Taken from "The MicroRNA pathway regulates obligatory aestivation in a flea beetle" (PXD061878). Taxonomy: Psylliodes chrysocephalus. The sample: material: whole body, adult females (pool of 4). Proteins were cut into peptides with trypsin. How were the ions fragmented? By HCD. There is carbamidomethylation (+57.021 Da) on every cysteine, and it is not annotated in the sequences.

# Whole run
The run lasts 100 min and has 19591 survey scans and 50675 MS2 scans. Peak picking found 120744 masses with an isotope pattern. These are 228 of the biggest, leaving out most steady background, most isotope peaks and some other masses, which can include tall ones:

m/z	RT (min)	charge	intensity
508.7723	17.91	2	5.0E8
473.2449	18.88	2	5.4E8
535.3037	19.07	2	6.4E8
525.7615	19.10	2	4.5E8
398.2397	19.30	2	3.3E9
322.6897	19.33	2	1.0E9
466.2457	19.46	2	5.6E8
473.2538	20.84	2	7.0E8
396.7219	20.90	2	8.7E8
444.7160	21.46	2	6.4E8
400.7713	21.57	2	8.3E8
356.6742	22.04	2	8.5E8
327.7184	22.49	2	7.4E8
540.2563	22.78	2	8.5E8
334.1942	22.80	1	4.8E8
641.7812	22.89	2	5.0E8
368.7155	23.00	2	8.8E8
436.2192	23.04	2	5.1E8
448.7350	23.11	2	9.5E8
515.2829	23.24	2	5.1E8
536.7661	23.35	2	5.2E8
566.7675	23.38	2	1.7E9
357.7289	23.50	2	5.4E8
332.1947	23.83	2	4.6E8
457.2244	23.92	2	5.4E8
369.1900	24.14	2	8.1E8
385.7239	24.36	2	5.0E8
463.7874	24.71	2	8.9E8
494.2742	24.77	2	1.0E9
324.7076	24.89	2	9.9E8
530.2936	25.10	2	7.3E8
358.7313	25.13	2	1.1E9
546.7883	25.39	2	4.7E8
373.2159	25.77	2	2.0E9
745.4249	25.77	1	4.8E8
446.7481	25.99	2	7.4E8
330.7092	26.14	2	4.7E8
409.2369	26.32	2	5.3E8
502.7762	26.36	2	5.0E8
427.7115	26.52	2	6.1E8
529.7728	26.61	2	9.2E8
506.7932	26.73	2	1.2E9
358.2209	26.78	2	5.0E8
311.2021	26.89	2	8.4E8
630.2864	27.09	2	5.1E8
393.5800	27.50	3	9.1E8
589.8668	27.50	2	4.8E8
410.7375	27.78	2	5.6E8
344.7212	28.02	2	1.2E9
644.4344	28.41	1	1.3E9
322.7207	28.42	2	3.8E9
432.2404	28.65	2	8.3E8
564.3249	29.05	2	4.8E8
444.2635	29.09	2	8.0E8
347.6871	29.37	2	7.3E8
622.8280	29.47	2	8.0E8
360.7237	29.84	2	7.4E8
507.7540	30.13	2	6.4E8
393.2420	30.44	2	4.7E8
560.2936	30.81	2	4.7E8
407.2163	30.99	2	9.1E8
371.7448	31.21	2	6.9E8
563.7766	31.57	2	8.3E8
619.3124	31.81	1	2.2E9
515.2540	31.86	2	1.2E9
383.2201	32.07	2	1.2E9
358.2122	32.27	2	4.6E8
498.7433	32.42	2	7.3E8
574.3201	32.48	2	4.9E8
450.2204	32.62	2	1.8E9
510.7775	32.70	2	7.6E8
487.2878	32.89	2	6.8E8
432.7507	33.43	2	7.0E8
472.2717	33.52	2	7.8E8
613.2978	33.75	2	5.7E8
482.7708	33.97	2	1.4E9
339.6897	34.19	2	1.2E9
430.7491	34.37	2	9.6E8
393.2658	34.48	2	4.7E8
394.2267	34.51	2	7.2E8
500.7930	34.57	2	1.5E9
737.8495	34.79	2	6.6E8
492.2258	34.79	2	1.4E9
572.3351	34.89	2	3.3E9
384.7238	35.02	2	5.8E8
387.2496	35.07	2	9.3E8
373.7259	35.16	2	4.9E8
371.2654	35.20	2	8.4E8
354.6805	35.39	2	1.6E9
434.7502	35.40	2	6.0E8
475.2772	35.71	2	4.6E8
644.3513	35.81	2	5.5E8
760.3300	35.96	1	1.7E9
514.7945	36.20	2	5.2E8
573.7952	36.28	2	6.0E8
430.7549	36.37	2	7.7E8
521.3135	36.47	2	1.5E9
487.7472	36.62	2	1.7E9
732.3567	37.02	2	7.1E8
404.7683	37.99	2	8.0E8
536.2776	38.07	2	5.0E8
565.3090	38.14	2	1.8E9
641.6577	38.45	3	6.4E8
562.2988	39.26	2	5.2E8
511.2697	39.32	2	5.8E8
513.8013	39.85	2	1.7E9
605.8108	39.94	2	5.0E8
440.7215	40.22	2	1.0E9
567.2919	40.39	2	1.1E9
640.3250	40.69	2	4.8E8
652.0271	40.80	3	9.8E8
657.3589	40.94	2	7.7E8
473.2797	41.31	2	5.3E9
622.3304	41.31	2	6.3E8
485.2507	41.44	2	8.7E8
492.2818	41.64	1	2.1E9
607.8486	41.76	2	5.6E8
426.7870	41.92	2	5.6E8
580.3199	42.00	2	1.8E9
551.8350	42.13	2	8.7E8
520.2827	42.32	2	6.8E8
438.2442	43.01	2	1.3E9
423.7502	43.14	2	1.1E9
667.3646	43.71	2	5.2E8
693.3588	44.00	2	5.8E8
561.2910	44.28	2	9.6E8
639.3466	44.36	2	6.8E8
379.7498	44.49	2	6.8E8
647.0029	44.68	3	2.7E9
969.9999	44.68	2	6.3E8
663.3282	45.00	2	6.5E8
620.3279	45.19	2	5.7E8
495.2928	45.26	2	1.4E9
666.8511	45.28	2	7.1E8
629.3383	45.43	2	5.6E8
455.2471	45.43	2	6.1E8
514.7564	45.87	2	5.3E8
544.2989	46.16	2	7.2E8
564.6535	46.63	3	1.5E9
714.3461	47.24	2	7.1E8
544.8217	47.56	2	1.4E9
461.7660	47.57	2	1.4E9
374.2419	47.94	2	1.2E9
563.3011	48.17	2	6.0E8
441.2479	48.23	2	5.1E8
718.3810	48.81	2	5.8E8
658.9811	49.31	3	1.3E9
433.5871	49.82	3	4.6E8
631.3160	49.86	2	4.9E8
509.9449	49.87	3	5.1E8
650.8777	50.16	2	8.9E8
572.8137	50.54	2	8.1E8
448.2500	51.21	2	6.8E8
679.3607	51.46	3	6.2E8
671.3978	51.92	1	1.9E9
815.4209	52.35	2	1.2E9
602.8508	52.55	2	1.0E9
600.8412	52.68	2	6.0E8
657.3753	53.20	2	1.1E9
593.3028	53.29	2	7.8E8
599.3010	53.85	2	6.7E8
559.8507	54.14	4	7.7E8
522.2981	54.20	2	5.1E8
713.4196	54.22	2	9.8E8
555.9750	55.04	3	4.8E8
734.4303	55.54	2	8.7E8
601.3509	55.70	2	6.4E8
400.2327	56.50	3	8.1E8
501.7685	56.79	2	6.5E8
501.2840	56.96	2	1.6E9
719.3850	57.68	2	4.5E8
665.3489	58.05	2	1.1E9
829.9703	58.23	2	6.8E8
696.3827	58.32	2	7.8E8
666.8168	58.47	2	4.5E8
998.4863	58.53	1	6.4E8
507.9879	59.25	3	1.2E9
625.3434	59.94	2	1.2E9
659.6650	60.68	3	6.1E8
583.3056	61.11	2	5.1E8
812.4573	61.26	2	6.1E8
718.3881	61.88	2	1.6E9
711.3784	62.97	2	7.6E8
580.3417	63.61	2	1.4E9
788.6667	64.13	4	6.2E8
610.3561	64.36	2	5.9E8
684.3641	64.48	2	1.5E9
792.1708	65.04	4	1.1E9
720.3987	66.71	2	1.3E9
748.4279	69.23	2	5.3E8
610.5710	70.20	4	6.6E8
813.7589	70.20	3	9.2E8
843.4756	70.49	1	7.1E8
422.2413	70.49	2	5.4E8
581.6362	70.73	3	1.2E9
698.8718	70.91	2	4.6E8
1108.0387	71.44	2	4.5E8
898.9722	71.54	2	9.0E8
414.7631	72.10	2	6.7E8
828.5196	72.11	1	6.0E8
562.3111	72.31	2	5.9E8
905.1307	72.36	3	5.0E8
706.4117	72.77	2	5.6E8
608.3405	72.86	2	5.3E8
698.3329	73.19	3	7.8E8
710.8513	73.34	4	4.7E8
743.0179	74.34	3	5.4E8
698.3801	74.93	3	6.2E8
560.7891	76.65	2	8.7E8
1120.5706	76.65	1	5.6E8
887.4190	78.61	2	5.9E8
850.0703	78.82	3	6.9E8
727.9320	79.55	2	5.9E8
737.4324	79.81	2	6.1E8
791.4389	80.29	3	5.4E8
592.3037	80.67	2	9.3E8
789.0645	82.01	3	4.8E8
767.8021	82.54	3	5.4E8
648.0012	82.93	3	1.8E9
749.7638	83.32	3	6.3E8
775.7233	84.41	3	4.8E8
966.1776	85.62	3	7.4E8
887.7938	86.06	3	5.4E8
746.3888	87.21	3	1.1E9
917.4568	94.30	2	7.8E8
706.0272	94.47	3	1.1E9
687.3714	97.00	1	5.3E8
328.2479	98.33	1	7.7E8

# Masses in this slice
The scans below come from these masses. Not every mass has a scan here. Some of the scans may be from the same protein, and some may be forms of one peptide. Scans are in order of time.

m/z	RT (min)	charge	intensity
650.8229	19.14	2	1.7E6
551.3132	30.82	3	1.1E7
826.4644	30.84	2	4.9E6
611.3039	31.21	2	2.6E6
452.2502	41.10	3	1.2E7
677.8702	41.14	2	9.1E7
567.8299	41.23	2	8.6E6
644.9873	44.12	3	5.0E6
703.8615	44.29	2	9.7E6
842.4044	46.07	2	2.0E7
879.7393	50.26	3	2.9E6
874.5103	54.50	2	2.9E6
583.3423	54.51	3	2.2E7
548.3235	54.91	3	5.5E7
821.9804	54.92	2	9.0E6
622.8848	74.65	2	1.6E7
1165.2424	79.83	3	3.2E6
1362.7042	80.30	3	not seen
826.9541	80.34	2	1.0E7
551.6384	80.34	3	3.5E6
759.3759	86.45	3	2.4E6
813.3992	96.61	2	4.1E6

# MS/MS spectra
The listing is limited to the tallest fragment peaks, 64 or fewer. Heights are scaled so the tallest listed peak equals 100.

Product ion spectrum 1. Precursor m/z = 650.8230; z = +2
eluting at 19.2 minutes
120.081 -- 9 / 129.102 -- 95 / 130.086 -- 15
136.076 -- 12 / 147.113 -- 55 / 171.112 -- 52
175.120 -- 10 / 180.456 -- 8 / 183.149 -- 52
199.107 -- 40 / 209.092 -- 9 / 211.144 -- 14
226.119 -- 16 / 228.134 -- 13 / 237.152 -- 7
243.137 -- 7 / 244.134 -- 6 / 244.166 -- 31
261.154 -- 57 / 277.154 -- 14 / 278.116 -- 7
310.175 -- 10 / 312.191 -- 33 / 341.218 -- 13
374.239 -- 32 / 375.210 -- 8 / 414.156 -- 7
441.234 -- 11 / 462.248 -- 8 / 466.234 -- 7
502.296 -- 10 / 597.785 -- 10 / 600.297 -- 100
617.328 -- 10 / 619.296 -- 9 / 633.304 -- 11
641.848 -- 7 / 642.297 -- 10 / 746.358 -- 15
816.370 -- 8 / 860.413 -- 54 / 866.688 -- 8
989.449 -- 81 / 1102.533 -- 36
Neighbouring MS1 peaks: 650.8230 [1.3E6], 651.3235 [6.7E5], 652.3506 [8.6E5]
Top candidate: TPIENEDQLNK (0.99)
Ions assigned:
129.102: y1-H2O
130.086: y1-NH3
147.113: y1
171.112: a2
183.149: internal PI-CO
199.107: b2
211.144: internal PI
228.134: internal LN
261.154: y2
312.191: b3
374.239: y3
441.234: b4
502.296: y4
600.297: y10 2+
617.328: y5
746.358: y6
860.413: y7
989.449: y8
1102.533: y9

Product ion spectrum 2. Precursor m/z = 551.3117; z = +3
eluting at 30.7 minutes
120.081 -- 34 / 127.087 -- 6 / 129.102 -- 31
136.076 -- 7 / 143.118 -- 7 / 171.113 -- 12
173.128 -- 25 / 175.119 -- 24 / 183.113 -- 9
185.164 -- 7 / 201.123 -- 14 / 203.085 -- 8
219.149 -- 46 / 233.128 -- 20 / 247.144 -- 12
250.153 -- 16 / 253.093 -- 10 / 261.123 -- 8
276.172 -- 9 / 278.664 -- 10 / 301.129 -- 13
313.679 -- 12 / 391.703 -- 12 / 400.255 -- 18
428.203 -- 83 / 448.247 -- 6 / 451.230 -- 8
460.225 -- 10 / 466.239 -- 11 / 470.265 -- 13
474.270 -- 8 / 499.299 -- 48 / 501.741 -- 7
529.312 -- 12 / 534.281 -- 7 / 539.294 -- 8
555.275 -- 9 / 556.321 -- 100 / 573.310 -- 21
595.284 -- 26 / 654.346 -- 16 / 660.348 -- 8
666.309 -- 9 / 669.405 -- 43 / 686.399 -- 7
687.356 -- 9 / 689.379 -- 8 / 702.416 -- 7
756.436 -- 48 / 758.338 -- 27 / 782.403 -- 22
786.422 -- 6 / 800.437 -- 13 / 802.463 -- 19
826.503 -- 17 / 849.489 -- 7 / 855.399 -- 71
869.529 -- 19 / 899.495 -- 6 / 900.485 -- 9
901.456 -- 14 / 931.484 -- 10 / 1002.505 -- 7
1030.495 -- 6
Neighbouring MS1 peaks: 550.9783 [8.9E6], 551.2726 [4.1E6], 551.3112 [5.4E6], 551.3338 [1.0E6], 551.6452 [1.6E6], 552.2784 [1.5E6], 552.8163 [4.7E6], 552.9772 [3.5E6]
Top candidate: APKEEVQLSLGPQVR picked at isotope +1 (0.99)
Ions assigned:
175.119: y1
250.153: y4 2+
278.664: y5 2+
391.703: b7 2+
448.247: b8 2+
499.299: y4
539.294: y5-NH3
555.275: b5
556.321: y5
654.346: b6
669.405: y6
689.379: b13 2+
756.436: y7
782.403: b7
869.529: y8

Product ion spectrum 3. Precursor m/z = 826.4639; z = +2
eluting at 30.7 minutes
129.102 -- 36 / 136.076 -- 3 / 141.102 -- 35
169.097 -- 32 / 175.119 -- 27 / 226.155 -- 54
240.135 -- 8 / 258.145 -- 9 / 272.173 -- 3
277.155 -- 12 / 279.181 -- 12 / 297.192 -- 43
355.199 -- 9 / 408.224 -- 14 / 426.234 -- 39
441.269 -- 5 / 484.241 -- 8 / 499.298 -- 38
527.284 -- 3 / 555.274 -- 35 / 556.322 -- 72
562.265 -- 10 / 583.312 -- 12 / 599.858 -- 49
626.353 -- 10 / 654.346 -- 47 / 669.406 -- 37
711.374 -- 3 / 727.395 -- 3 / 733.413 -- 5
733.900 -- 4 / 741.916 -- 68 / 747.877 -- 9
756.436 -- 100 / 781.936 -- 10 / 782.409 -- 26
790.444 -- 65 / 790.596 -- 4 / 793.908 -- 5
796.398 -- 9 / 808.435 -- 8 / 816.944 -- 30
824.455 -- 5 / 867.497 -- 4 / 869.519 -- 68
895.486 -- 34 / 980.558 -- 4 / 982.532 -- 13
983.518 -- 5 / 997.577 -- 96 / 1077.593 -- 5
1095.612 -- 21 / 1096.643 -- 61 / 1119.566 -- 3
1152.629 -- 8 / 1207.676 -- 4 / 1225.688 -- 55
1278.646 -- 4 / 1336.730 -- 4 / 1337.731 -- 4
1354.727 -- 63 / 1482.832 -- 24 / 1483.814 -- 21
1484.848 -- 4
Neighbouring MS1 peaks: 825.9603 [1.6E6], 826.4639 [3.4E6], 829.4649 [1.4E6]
Top candidate: APKEEVQLSLGPQVR picked at isotope +1 (0.99)
Ions assigned:
141.102: a2
169.097: b2
175.119: y1
226.155: internal PK
240.135: internal KE-H2O
258.145: internal KE
279.181: b3-H2O
297.192: b3
355.199: internal PKE
408.224: b4-H2O
426.234: b4
484.241: internal PKEE
499.298: y4
527.284: a5
555.274: b5
556.322: y5
583.312: internal PKEEV
626.353: a6
654.346: b6
669.406: y6
741.916: y13 2+
756.436: y7
781.936: y14-NH3 2+
782.409: b7
790.444: y14 2+
867.497: a8
869.519: y8
895.486: b8
980.558: y9-NH3
997.577: y9
1077.593: b10-H2O
1095.612: b10
1096.643: y10
1152.629: b11
1207.676: y11-H2O
1225.688: y11
1336.730: y12-H2O
1337.731: y12-H2O isotope
1354.727: y12
1482.832: y13

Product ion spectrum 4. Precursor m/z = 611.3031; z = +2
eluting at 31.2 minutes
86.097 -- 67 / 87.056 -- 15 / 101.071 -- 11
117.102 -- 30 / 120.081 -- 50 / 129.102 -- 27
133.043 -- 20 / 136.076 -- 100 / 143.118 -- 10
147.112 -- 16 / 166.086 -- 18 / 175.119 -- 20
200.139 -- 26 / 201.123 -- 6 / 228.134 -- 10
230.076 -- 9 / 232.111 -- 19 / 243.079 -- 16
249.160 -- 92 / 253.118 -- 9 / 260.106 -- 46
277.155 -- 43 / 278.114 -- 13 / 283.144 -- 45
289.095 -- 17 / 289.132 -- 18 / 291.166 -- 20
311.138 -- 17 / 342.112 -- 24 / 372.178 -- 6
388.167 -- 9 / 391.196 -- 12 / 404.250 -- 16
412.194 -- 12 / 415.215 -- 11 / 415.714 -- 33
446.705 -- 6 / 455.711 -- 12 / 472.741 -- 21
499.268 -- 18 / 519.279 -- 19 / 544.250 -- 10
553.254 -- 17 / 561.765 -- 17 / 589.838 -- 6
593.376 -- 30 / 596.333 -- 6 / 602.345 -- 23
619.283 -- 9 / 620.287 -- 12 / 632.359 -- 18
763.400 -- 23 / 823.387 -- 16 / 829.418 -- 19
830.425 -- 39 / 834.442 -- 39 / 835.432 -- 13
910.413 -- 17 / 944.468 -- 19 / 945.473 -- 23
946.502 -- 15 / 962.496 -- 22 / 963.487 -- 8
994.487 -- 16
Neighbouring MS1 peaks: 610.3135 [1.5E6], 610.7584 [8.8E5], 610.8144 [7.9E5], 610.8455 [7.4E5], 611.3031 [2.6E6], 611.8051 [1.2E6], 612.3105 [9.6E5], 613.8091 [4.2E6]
Top candidate: VCQAMIDISGK (0.99)
Ions assigned:
86.097: immonium L/I
101.071: immonium Q
129.102: y1-H2O
133.043: immonium C(cam)
147.112: y1
232.111: a2
260.106: b2
291.166: y3
388.167: b3
404.250: y4
472.741: y9-H2O 2+
519.279: y5
553.254: y10-NH3 2+
561.765: y10 2+
632.359: y6
763.400: y7
834.442: y8
945.473: y9-NH3
962.496: y9

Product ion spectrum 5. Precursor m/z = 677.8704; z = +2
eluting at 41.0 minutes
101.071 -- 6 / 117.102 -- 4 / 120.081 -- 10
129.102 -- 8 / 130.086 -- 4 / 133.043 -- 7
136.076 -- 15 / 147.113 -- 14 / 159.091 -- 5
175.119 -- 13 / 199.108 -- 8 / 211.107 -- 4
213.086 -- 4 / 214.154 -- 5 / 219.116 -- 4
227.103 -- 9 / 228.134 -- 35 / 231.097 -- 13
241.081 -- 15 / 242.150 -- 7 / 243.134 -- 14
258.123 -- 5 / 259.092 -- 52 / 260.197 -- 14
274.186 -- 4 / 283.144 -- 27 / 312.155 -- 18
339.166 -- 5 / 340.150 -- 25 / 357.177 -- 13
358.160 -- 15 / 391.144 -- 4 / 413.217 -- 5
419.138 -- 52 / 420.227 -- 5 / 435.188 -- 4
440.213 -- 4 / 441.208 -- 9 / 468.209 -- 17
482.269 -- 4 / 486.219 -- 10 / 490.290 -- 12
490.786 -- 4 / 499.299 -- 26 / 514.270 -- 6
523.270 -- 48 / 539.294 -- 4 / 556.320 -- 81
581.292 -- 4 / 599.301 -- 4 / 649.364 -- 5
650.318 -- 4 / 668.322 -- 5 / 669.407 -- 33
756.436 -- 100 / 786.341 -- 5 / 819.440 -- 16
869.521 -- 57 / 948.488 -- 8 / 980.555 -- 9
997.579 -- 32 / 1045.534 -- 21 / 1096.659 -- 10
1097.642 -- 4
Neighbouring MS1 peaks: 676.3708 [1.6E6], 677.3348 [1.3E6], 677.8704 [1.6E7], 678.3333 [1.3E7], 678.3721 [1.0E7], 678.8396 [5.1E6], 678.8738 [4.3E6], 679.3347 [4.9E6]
Top candidate: EEVQLSLGPQVR (0.99)
Ions assigned:
101.071: immonium Q
175.119: y1
214.154: internal QL-CO
228.134: internal VQ
231.097: a2
241.081: b2-H2O
242.150: internal QL
259.092: b2
274.186: y2
339.166: internal EVQ-H2O
340.150: b3-H2O
357.177: internal EVQ
358.160: b3
468.209: b4-H2O
482.269: y4-NH3
486.219: b4
490.290: y9-H2O 2+
499.299: y4
539.294: y5-NH3
556.320: y5
581.292: b5-H2O
599.301: b5
668.322: b6-H2O
669.407: y6
756.436: y7
869.521: y8
980.555: y9-NH3
997.579: y9

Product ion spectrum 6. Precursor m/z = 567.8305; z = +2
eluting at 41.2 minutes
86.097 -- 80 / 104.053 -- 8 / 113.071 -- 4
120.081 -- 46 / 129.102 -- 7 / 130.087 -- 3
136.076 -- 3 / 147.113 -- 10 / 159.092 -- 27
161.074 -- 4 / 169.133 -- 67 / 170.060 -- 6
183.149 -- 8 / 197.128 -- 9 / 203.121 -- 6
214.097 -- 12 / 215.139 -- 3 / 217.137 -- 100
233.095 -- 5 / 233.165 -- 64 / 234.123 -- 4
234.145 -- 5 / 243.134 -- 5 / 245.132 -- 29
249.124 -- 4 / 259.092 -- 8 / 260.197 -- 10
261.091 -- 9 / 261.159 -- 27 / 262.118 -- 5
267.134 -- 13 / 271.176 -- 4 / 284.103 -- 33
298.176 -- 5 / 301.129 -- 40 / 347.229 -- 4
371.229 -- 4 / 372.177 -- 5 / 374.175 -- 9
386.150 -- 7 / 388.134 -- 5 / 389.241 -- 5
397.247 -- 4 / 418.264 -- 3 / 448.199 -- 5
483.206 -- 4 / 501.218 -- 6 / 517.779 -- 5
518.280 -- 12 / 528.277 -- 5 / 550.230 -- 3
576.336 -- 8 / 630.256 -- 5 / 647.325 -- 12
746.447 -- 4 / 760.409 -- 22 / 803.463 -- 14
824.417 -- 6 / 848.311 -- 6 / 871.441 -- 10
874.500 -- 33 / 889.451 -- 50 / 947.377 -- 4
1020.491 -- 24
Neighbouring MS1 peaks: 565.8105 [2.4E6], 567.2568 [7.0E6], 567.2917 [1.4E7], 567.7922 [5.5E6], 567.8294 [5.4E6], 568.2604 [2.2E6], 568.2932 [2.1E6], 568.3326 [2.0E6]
Top candidate: no confident match
Part of the spectrum fits: IMELEEELK, charge 2, m/z 567.29; its peaks: y1 147.113, b2 245.132, y2 260.197, b3 374.175, y3 389.241, y4 518.280, y5 647.325, y6 760.409, y7 889.451, y8 1020.491

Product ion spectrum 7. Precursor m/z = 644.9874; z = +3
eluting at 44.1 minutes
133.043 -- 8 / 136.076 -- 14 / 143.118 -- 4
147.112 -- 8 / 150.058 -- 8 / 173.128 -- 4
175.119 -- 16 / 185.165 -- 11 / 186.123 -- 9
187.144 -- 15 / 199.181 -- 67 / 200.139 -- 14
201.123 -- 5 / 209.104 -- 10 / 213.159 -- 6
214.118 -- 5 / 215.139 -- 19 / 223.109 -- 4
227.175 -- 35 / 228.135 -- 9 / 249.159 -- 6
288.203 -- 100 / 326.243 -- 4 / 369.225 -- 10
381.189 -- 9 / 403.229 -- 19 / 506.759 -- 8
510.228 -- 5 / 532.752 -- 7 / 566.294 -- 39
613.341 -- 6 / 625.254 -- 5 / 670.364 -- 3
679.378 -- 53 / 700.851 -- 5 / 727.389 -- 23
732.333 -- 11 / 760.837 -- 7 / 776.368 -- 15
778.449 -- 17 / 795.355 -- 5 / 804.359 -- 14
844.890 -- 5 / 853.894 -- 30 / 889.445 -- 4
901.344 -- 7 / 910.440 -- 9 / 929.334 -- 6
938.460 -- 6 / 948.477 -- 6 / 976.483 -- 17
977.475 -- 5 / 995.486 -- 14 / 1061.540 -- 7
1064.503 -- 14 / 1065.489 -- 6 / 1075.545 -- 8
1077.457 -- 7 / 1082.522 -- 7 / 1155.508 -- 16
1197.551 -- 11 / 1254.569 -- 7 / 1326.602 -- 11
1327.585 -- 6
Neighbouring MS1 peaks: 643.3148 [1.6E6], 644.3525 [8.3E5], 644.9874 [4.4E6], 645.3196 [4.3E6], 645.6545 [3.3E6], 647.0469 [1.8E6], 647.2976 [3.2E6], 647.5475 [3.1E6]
Top candidate: LLVSGHEDSGCVLYDIR (0.99)
Ions assigned:
133.043: immonium C(cam)
136.076: immonium Y
175.119: y1
185.165: internal LV-CO
199.181: a2
213.159: internal LV
227.175: b2
288.203: y2
326.243: b3
381.189: internal VSGH
403.229: y3
566.294: y4
679.378: y5
732.333: y12 2+
760.837: y13 2+
778.449: y6
795.355: y14-H2O 2+
804.359: y14 2+
844.890: y15-H2O 2+
853.894: y15 2+
910.440: y16 2+
938.460: b9
977.475: b10-H2O
995.486: b10
1065.489: y9-NH3
1082.522: y9
1155.508: b11
1197.551: y10
1254.569: b12
1326.602: y11

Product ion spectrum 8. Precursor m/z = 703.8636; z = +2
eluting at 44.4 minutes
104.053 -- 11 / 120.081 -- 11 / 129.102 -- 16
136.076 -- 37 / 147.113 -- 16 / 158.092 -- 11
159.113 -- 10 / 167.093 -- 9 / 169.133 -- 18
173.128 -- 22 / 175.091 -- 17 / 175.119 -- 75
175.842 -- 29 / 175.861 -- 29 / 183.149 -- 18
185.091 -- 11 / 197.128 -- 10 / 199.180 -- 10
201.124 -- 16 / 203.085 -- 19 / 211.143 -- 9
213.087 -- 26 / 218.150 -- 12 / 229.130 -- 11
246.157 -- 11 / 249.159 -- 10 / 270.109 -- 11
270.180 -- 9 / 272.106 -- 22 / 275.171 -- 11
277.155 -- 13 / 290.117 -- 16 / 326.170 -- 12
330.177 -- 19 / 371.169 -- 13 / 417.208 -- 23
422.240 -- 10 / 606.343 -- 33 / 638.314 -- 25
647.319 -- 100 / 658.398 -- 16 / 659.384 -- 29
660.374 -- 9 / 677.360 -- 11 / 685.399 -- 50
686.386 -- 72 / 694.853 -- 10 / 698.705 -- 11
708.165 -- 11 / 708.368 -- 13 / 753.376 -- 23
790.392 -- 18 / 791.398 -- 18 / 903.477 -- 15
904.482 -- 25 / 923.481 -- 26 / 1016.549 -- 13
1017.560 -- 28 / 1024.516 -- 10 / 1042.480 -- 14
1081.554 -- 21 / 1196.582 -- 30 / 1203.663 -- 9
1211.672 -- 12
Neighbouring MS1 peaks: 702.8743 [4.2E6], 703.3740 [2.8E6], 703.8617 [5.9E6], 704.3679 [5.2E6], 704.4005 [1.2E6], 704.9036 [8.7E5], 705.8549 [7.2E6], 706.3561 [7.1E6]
Top candidate: LPDGTGLTETFGAK (0.99)
Ions assigned:
120.081: immonium F
129.102: y1-H2O
147.113: y1
183.149: a2
201.124: y2-NH3
211.143: b2
218.150: y2
270.109: internal PDG
275.171: y3
326.170: b3
422.240: y4
638.314: y13-H2O 2+
647.319: y13 2+
694.853: parent-H2O 2+
753.376: y7
923.481: y9
1081.554: y11
1196.582: y12

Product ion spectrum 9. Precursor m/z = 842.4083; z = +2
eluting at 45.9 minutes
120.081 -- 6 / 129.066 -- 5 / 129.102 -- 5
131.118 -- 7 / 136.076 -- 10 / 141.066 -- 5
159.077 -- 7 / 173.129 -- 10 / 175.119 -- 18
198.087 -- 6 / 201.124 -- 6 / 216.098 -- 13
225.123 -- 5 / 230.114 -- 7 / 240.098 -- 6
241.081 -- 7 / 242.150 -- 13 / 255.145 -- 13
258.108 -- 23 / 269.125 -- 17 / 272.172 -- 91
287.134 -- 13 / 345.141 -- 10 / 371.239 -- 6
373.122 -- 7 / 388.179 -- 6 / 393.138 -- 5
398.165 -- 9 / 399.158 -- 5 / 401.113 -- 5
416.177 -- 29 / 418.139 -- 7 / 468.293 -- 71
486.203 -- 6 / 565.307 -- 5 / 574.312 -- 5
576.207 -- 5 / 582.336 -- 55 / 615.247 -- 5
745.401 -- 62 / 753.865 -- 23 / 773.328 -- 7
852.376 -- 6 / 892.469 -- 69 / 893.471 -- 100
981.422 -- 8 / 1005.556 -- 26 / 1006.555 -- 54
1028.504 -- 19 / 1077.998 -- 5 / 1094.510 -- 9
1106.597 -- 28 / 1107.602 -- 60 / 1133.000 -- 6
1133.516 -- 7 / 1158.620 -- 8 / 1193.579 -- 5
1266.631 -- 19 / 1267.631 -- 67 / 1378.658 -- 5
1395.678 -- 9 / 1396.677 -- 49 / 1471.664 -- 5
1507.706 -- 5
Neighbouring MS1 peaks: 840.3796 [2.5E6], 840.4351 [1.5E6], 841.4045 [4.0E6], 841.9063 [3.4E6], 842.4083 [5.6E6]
Top candidate: no reliable match

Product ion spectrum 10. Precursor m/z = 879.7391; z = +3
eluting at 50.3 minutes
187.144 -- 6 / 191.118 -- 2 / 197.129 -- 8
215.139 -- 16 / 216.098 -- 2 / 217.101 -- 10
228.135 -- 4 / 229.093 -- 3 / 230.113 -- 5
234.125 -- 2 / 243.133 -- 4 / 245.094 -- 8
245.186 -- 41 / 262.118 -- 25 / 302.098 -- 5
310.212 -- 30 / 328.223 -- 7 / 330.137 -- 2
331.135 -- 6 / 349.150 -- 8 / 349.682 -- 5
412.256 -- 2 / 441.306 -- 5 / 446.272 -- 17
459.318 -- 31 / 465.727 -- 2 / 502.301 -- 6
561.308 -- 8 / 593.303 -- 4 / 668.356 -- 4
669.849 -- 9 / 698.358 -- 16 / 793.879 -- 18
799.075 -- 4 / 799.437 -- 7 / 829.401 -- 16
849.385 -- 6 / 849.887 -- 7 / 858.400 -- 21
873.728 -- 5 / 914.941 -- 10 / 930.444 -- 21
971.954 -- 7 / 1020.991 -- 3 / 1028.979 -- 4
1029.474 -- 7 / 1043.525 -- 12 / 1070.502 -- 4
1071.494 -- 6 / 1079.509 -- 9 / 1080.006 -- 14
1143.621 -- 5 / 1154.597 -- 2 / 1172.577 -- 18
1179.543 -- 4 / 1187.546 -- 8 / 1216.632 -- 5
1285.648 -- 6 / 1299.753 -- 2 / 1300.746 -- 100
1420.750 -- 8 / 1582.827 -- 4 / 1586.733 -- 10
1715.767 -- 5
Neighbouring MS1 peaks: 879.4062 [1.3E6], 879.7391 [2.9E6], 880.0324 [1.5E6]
Top candidate: FNSETNNLEGDEIELTMHDGTIR picked at isotope +2 (0.99)
Ions assigned:
187.144: internal LT-CO
197.129: internal LT-H2O
215.139: internal LT
216.098: internal TN
228.135: internal NL
229.093: internal NN
234.125: a2
243.133: internal LE
245.094: b2-NH3
262.118: b2
302.098: internal EGD
331.135: b3-H2O
349.150: b3
349.682: y6 2+
446.272: y4
465.727: y8 2+
698.358: y6
793.879: y14 2+
829.401: y7
849.385: y15-H2O 2+
849.887: y15-NH3 2+
858.400: y15 2+
914.941: y16 2+
930.444: y8
971.954: y17 2+
1028.979: y18 2+
1029.474: y18 2+ isotope
1043.525: y9
1070.502: y19-H2O 2+
1079.509: y19 2+
1080.006: y19 2+ isotope
1172.577: y10
1187.546: y21 2+
1285.648: y11
1586.733: y14
1715.767: y15

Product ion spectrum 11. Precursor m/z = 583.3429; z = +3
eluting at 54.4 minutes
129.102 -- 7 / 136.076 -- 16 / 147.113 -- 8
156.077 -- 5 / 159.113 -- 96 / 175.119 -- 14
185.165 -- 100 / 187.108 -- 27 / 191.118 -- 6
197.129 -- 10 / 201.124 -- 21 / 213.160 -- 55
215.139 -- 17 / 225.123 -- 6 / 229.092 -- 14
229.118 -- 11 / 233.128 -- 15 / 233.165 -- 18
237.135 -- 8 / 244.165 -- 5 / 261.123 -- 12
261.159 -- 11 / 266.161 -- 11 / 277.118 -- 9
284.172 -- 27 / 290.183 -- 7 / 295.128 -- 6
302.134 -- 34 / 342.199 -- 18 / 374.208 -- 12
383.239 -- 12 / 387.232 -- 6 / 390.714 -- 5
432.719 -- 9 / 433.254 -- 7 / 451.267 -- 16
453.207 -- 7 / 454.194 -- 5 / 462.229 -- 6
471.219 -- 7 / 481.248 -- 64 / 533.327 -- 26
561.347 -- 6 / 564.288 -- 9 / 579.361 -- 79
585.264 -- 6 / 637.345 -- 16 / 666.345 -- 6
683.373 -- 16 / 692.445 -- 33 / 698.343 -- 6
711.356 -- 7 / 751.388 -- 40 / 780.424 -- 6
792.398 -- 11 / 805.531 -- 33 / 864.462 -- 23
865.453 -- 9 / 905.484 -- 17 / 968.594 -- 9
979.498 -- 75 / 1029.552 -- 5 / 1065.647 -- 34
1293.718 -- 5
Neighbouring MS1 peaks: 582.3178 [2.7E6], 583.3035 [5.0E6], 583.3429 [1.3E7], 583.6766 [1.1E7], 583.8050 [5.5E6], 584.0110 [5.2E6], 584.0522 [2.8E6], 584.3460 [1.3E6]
Top candidate: IVELGGNPYLLPVVHK (0.99)
Ions assigned:
129.102: y1-H2O
136.076: immonium Y
147.113: y1
185.165: a2
213.160: b2
229.092: internal GGN
266.161: y2-H2O
284.172: y2
290.183: y5 2+
342.199: b3
374.208: internal PYL
383.239: y3
433.254: internal PVVH
533.327: y9 2+
579.361: y5
666.345: b7-NH3
683.373: b7
692.445: y6
780.424: b8
805.531: y7
968.594: y8
1065.647: y9
1293.718: y12
Further peaks fit a co-eluting peptide: SVDINWYLR, charge 2, m/z 583.30; its peaks: y1 175.119, b2 187.108, b3 302.134, y3 451.267, y4 637.345, y5 751.388, y7 979.498

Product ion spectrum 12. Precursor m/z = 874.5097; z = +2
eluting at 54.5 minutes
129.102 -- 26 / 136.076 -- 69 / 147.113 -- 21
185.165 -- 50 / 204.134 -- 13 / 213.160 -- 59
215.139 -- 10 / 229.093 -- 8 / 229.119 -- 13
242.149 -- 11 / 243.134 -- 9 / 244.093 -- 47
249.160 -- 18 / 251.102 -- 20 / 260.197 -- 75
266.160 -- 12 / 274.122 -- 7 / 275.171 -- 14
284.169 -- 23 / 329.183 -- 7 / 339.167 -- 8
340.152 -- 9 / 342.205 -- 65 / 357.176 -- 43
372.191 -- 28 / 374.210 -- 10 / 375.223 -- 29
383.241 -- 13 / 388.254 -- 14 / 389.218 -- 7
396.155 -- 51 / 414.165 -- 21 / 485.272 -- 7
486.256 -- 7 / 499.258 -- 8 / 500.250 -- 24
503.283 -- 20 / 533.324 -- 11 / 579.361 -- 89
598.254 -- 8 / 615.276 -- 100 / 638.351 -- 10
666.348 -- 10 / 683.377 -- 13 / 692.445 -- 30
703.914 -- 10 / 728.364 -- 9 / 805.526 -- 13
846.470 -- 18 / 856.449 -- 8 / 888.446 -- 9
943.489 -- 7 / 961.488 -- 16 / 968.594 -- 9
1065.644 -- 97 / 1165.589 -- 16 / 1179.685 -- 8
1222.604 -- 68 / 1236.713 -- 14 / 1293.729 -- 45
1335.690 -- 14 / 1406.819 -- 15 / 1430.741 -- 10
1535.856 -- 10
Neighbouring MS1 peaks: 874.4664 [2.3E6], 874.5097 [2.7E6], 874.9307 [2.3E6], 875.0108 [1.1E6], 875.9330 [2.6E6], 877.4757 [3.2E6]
Same neutral mass as scan 11, in a different charge state and at about the same time. Recurring here: scan 11's y3, y5, y6, y7, y8, y9, y9 2+ and y12.
Top candidate: IVELGGNPYLLPVVHK (0.99)
Ions assigned:
129.102: y1-H2O
136.076: immonium Y
147.113: y1
185.165: a2
213.160: b2
215.139: internal EL-CO
229.093: internal GGN
229.119: internal VE
243.134: internal EL
266.160: y2-H2O
284.169: y2
342.205: b3
357.176: internal ELGG
374.210: internal PYL
383.241: y3
533.324: y9 2+
579.361: y5
666.348: b7-NH3
683.377: b7
692.445: y6
703.914: y13 2+
805.526: y7
943.489: b9
968.594: y8
1065.644: y9
1179.685: y10
1236.713: y11
1293.729: y12
1406.819: y13
1535.856: y14

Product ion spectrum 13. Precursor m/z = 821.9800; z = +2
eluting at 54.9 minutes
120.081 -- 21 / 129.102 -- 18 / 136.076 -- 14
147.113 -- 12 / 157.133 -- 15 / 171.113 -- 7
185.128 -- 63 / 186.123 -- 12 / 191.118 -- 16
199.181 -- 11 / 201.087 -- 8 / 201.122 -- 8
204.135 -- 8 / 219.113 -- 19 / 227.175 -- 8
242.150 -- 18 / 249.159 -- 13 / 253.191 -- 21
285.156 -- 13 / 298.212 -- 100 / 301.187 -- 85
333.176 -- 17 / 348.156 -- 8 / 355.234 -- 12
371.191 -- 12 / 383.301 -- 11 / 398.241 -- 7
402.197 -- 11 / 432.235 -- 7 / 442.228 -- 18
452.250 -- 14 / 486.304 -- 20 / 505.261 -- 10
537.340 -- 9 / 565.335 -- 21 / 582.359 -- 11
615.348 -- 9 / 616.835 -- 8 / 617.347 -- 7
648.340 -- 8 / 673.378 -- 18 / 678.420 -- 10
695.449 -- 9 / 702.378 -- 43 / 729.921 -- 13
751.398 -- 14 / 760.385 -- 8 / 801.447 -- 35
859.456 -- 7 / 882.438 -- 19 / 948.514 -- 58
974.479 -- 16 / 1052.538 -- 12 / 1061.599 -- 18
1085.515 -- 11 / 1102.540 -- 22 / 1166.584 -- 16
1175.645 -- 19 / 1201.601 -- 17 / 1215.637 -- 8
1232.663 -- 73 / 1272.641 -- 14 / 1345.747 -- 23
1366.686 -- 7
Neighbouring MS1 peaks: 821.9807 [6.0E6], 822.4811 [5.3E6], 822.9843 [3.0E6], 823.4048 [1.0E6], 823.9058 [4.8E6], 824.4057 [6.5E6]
Top candidate: LALLGNLFVSEGKPGK (0.99)
Ions assigned:
120.081: immonium F
129.102: y1-H2O
147.113: y1
157.133: a2
171.113: internal LG
185.128: b2
186.123: y2-H2O
199.181: internal LL-CO
204.135: y2
227.175: internal LL
285.156: internal LGN
298.212: b3
301.187: y3
355.234: internal ALLG
398.241: internal LLGN
402.197: internal SEGK
486.304: y5
565.335: b6-NH3
582.359: b6
615.348: y6
616.835: y12 2+
673.378: y13 2+
678.420: b7-NH3
695.449: b7
702.378: y7
729.921: y14 2+
801.447: y8
948.514: y9
1061.599: y10
1175.645: y11
1215.637: y12-NH3
1232.663: y12
1345.747: y13
Further peaks fit a co-eluting peptide: AGLEAVQDVEQAVADK, charge 2, m/z 821.92; its peaks: b3 242.150, y3 333.176, b4 371.191, b5 442.228, y7 760.385, y8 859.456, y9 974.479, y10 1102.540, y11 1201.601, y12 1272.641

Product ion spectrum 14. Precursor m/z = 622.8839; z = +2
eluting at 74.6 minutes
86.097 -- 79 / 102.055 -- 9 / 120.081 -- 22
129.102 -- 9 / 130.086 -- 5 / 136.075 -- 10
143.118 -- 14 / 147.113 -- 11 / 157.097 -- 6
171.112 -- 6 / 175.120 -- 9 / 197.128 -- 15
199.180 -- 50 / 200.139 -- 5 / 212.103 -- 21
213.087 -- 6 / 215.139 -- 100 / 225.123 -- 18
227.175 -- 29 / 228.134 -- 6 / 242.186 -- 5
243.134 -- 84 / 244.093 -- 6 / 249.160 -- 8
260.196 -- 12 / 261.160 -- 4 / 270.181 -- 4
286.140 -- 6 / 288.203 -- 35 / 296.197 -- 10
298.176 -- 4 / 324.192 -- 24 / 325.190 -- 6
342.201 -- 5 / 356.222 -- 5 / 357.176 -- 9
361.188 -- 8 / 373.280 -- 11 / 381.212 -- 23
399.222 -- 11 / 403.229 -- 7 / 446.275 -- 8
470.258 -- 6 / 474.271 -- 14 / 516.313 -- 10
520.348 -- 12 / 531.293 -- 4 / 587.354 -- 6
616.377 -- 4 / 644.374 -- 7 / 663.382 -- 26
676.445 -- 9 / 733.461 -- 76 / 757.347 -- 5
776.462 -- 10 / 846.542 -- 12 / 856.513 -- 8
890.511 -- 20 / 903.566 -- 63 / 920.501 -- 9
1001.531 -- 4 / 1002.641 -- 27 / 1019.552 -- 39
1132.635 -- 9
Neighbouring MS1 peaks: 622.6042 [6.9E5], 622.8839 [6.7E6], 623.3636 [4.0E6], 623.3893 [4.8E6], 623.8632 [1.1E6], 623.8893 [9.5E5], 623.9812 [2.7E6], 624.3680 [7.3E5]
Top candidate: ELVGIGGVFLLK (0.99)
Ions assigned:
86.097: immonium L/I
102.055: a1
120.081: immonium F
129.102: y1-H2O
130.086: y1-NH3
143.118: internal GI-CO
147.113: y1
157.097: internal VG
171.112: internal GI
215.139: a2
225.123: b2-H2O
228.134: internal GIG
242.186: y2-H2O
243.134: b2
260.196: y2
261.160: internal FL
270.181: internal LVG
324.192: b3-H2O
342.201: b3
361.188: internal GGVF
373.280: y3
381.212: b4-H2O
399.222: b4
520.348: y4
676.445: y6
733.461: y7
846.542: y8
903.566: y9
1002.641: y10
Further peaks fit a co-eluting peptide: ILENLFIDLR, charge 2, m/z 623.36; its peaks: y1 175.120, b2 227.175, y2 288.203, y3 403.229, b4 470.258, y4 516.313, y5 663.382, y6 776.462, y7 890.511, y8 1019.552, y9 1132.635

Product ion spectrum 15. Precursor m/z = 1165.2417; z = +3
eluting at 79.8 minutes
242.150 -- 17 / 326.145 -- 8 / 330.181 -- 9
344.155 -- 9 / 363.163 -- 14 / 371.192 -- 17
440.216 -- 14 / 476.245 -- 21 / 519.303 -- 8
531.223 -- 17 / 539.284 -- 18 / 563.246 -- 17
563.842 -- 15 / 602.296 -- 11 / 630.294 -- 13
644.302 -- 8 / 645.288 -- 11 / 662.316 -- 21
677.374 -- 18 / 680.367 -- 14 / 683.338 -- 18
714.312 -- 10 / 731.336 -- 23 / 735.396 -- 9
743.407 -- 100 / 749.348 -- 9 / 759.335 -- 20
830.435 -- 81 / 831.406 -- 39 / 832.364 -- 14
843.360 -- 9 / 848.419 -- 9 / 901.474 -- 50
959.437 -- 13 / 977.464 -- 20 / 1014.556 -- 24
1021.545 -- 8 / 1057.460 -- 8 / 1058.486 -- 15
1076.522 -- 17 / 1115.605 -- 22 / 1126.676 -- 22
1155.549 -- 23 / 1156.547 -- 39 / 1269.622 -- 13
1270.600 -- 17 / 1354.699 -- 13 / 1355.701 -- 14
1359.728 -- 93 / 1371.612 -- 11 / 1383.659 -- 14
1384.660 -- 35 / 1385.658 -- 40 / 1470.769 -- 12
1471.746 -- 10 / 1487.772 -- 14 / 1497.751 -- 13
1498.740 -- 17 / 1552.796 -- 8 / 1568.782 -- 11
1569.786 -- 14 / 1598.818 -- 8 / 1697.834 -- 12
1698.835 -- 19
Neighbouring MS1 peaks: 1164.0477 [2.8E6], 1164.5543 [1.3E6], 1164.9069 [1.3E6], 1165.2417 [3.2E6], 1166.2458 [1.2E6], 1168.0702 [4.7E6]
Top candidate: TNFAEVSVEVVDCPDLTQQPFTLASPGLGGNTK picked at isotope +2 (0.99)
Ions assigned:
363.163: b3
476.245: y5
563.246: b5
644.302: b6-H2O
645.288: b6-NH3
662.316: b6
680.367: y14 2+
683.338: internal PDLTQQ
731.336: b7-H2O
735.396: y15-H2O 2+
743.407: y8
749.348: b7
830.435: y9
848.419: b8
901.474: y10
959.437: b9-H2O
977.464: b9
1014.556: y11
1021.545: y20 2+
1076.522: b10
1115.605: y12
1359.728: y14
1470.769: y15-NH3
1487.772: y15
1598.818: y16-NH3

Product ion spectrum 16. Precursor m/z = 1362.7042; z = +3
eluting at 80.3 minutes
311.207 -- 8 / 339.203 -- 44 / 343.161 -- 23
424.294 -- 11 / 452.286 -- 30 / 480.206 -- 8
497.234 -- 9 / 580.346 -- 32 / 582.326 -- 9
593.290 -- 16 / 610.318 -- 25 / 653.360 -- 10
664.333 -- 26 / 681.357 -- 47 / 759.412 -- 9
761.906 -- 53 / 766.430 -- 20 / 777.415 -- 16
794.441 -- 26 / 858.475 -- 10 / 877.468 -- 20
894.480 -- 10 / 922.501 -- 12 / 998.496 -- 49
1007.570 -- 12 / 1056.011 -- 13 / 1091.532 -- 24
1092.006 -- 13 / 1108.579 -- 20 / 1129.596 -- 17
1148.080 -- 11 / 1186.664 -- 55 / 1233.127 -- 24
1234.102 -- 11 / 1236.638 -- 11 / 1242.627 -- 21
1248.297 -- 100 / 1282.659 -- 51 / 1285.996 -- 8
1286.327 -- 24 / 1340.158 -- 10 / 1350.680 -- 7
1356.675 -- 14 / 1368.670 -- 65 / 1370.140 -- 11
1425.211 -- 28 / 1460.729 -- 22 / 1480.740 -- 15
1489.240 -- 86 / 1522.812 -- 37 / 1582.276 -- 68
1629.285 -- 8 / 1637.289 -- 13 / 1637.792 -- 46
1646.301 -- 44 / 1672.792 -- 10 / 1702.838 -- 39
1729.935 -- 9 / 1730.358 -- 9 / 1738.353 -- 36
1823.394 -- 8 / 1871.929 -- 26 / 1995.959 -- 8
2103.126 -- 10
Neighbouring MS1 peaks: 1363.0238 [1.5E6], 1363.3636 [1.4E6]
Top candidate: no peptide assigned

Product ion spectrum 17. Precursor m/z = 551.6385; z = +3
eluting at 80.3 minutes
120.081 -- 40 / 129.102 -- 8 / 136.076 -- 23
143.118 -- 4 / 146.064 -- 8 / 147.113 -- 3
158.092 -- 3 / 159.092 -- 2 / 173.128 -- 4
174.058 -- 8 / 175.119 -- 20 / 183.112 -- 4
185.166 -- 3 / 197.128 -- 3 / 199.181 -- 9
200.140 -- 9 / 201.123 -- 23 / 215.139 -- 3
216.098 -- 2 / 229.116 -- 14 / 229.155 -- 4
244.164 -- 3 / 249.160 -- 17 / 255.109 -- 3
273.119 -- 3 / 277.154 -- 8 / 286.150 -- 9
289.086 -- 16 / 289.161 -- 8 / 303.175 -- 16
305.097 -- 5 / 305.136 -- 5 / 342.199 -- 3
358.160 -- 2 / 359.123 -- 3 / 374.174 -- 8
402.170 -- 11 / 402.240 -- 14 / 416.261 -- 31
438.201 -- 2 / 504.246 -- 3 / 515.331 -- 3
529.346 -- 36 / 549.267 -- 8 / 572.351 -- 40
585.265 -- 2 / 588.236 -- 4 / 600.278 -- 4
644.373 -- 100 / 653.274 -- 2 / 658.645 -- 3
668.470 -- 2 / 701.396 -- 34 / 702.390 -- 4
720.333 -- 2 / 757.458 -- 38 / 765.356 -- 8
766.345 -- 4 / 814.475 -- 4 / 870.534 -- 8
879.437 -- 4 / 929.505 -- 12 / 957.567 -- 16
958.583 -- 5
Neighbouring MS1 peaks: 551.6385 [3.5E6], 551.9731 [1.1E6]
Top candidate: LYGNTFSLIDLLQR (0.99)
Ions assigned:
120.081: immonium F
136.076: immonium Y
158.092: y1-NH3
173.128: internal SL-CO
175.119: y1
183.112: internal SL-H2O
201.123: internal SL
216.098: internal NT
229.116: internal ID
249.160: a2
255.109: internal GNT-H2O
273.119: internal GNT
277.154: b2
286.150: y2-NH3
303.175: y2
342.199: internal LID
416.261: y3
529.346: y4
549.267: b5
644.373: y5
757.458: y6
765.356: b7-H2O
766.345: b7-NH3
870.534: y7
957.567: y8

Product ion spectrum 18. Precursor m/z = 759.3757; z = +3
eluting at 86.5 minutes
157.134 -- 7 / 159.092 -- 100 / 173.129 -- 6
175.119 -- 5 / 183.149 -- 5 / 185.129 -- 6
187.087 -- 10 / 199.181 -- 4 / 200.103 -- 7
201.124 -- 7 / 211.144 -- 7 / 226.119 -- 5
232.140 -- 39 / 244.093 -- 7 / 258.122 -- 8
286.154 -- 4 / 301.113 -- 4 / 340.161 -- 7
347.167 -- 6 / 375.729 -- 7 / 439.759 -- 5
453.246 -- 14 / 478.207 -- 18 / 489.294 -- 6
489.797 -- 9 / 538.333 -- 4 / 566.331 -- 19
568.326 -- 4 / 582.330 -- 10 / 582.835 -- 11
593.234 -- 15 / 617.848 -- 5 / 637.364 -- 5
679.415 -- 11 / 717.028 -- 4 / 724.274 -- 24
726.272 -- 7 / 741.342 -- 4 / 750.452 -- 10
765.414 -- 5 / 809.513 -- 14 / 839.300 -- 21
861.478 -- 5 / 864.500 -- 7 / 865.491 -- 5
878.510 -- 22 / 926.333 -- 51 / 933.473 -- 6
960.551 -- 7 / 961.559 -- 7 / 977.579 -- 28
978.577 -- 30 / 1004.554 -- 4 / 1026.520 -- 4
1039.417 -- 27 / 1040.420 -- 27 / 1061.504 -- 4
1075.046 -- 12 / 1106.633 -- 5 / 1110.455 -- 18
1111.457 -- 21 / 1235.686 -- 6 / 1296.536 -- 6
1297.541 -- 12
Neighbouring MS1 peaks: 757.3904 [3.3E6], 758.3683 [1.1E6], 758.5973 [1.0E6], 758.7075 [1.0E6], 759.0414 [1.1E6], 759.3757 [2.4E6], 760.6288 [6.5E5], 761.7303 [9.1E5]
Top candidate: LPQNILAQVWALSDMDMDGR picked at isotope +3 (0.99)
Ions assigned:
157.134: internal LA-CO
159.092: immonium W
173.129: internal LS-CO
175.119: y1
183.149: a2
185.129: internal LA
200.103: internal AQ
201.124: internal LS
211.144: b2
226.119: internal PQ
232.140: y2
258.122: internal WA
286.154: internal VW
340.161: internal PQN
347.167: y3
453.246: b4
478.207: y4
538.333: a5
566.331: b5
593.234: y5
637.364: internal PQNILA
679.415: b6
724.274: y6
750.452: b7
839.300: y7
861.478: b8-NH3
878.510: b8
926.333: y8
960.551: b9-NH3
961.559: b9-NH3 isotope
977.579: b9
978.577: b9 isotope
1039.417: y9
1040.420: y9 isotope
1110.455: y10
1111.457: y10 isotope
1296.536: y11
1297.541: y11 isotope

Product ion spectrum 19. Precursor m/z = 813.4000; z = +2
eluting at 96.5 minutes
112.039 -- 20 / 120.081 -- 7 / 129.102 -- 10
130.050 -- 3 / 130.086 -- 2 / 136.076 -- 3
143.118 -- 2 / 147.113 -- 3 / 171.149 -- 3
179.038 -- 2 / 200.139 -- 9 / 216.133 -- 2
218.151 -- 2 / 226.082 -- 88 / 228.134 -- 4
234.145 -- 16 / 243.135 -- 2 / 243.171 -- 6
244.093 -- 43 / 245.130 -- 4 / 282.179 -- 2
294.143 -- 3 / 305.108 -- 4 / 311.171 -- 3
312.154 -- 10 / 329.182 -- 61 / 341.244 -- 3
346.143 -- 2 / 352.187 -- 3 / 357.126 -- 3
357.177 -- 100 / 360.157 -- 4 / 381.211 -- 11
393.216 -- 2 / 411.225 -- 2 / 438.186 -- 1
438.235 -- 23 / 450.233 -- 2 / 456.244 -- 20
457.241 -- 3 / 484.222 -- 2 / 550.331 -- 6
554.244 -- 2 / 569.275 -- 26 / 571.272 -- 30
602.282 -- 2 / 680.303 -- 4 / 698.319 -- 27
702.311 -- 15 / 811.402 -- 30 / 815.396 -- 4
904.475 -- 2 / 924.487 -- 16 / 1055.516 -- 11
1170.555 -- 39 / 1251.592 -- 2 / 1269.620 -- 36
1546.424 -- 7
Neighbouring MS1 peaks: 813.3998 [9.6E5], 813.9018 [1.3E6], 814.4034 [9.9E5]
Top candidate: [Acetyl]-SNIVDMLIEMGFSK (0.99)
Ions assigned:
120.081: immonium F
129.102: y1-H2O
130.050: b1
130.086: y1-NH3
147.113: y1
200.139: internal NI-CO
216.133: y2-H2O
226.082: b2-H2O
228.134: internal NI
234.145: y2
243.135: internal IE
244.093: b2
245.130: internal ML
329.182: a3
346.143: internal VDM
357.177: b3
360.157: internal DML
381.211: y3
438.235: y4
456.244: b4
554.244: b5-NH3
569.275: y5
571.272: b5
680.303: y6-H2O
698.319: y6
702.311: b6
811.402: y7
815.396: b7
924.487: y8
1055.516: y9
1170.555: y10
1269.620: y11

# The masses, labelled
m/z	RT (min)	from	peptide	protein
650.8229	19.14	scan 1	TPIENEDQLNK	DUF1907 domain-containing protein (A0A9P0D0Y3)
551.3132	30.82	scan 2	APKEEVQLSLGPQVR picked at isotope +1	40S ribosomal protein S14 (A0A9P0CHP1)
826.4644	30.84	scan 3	APKEEVQLSLGPQVR picked at isotope +1	40S ribosomal protein S14 (A0A9P0CHP1)
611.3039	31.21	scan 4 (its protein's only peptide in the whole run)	VCQAMIDISGK	Phosphatidylinositol-4,5-bisphosphate 4-phosphatase (A0A9P0GE51) (rests on one peptide)
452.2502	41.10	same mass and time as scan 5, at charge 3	EEVQLSLGPQVR	40S ribosomal protein S14 (A0A9P0CHP1)
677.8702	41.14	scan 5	EEVQLSLGPQVR	40S ribosomal protein S14 (A0A9P0CHP1)
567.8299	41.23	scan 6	unassigned	-
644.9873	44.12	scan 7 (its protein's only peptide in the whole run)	LLVSGHEDSGCVLYDIR	CTLH domain-containing protein (A0A9P0C9U2) (rests on one peptide)
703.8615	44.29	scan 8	LPDGTGLTETFGAK	UBX domain-containing protein 1 (A0A9P0CKE5)
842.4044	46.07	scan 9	unassigned	-
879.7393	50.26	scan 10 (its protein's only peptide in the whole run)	FNSETNNLEGDEIELTMHDGTIR picked at isotope +2	CTLH domain-containing protein (A0A9P0C9U2) (rests on one peptide)
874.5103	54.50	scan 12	IVELGGNPYLLPVVHK	DUF1907 domain-containing protein (A0A9P0D0Y3)
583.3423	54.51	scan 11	IVELGGNPYLLPVVHK	DUF1907 domain-containing protein (A0A9P0D0Y3)
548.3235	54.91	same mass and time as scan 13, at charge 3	LALLGNLFVSEGKPGK	DUF1907 domain-containing protein (A0A9P0D0Y3)
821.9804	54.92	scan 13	LALLGNLFVSEGKPGK	DUF1907 domain-containing protein (A0A9P0D0Y3)
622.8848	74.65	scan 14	ELVGIGGVFLLK	DUF1907 domain-containing protein (A0A9P0D0Y3)
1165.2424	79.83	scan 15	TNFAEVSVEVVDCPDLTQQPFTLASPGLGGNTK picked at isotope +2	DUF1907 domain-containing protein (A0A9P0D0Y3)
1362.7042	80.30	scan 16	unassigned	-
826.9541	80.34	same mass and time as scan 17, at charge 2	LYGNTFSLIDLLQR	Nicotinate phosphoribosyltransferase (A0A9P0G5T0)
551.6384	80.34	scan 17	LYGNTFSLIDLLQR	Nicotinate phosphoribosyltransferase (A0A9P0G5T0)
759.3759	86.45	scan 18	LPQNILAQVWALSDMDMDGR picked at isotope +3	Intersectin-1 (A0A9P0GKQ5)
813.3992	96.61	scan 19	[Acetyl]-SNIVDMLIEMGFSK	UBX domain-containing protein 1 (A0A9P0CKE5)

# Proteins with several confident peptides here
- Scans 1, 11, 12, 13, 14 and 15: 5 peptides of DUF1907 domain-containing protein (PSYICH_LOCUS12050, A0A9P0D0Y3). These scans cover residues 51-99, 176-191, 220-231 and 246-256 of its 336 residues.
- Scans 2, 3 and 5: 2 peptides of 40S ribosomal protein S14 (PSYICH_LOCUS3002, A0A9P0CHP1). These scans cover residues 8-22 of its 151 residues.
- Scans 7 and 10: 2 peptides of CTLH domain-containing protein (PSYICH_LOCUS272, A0A9P0C9U2). These scans cover residues 690-712 and 817-833 of its 922 residues.
- Scans 8 and 19: 2 peptides of UBX domain-containing protein 1 (PSYICH_LOCUS1578, A0A9P0CKE5). These scans cover residues 2-15 and 261-274 of its 331 residues.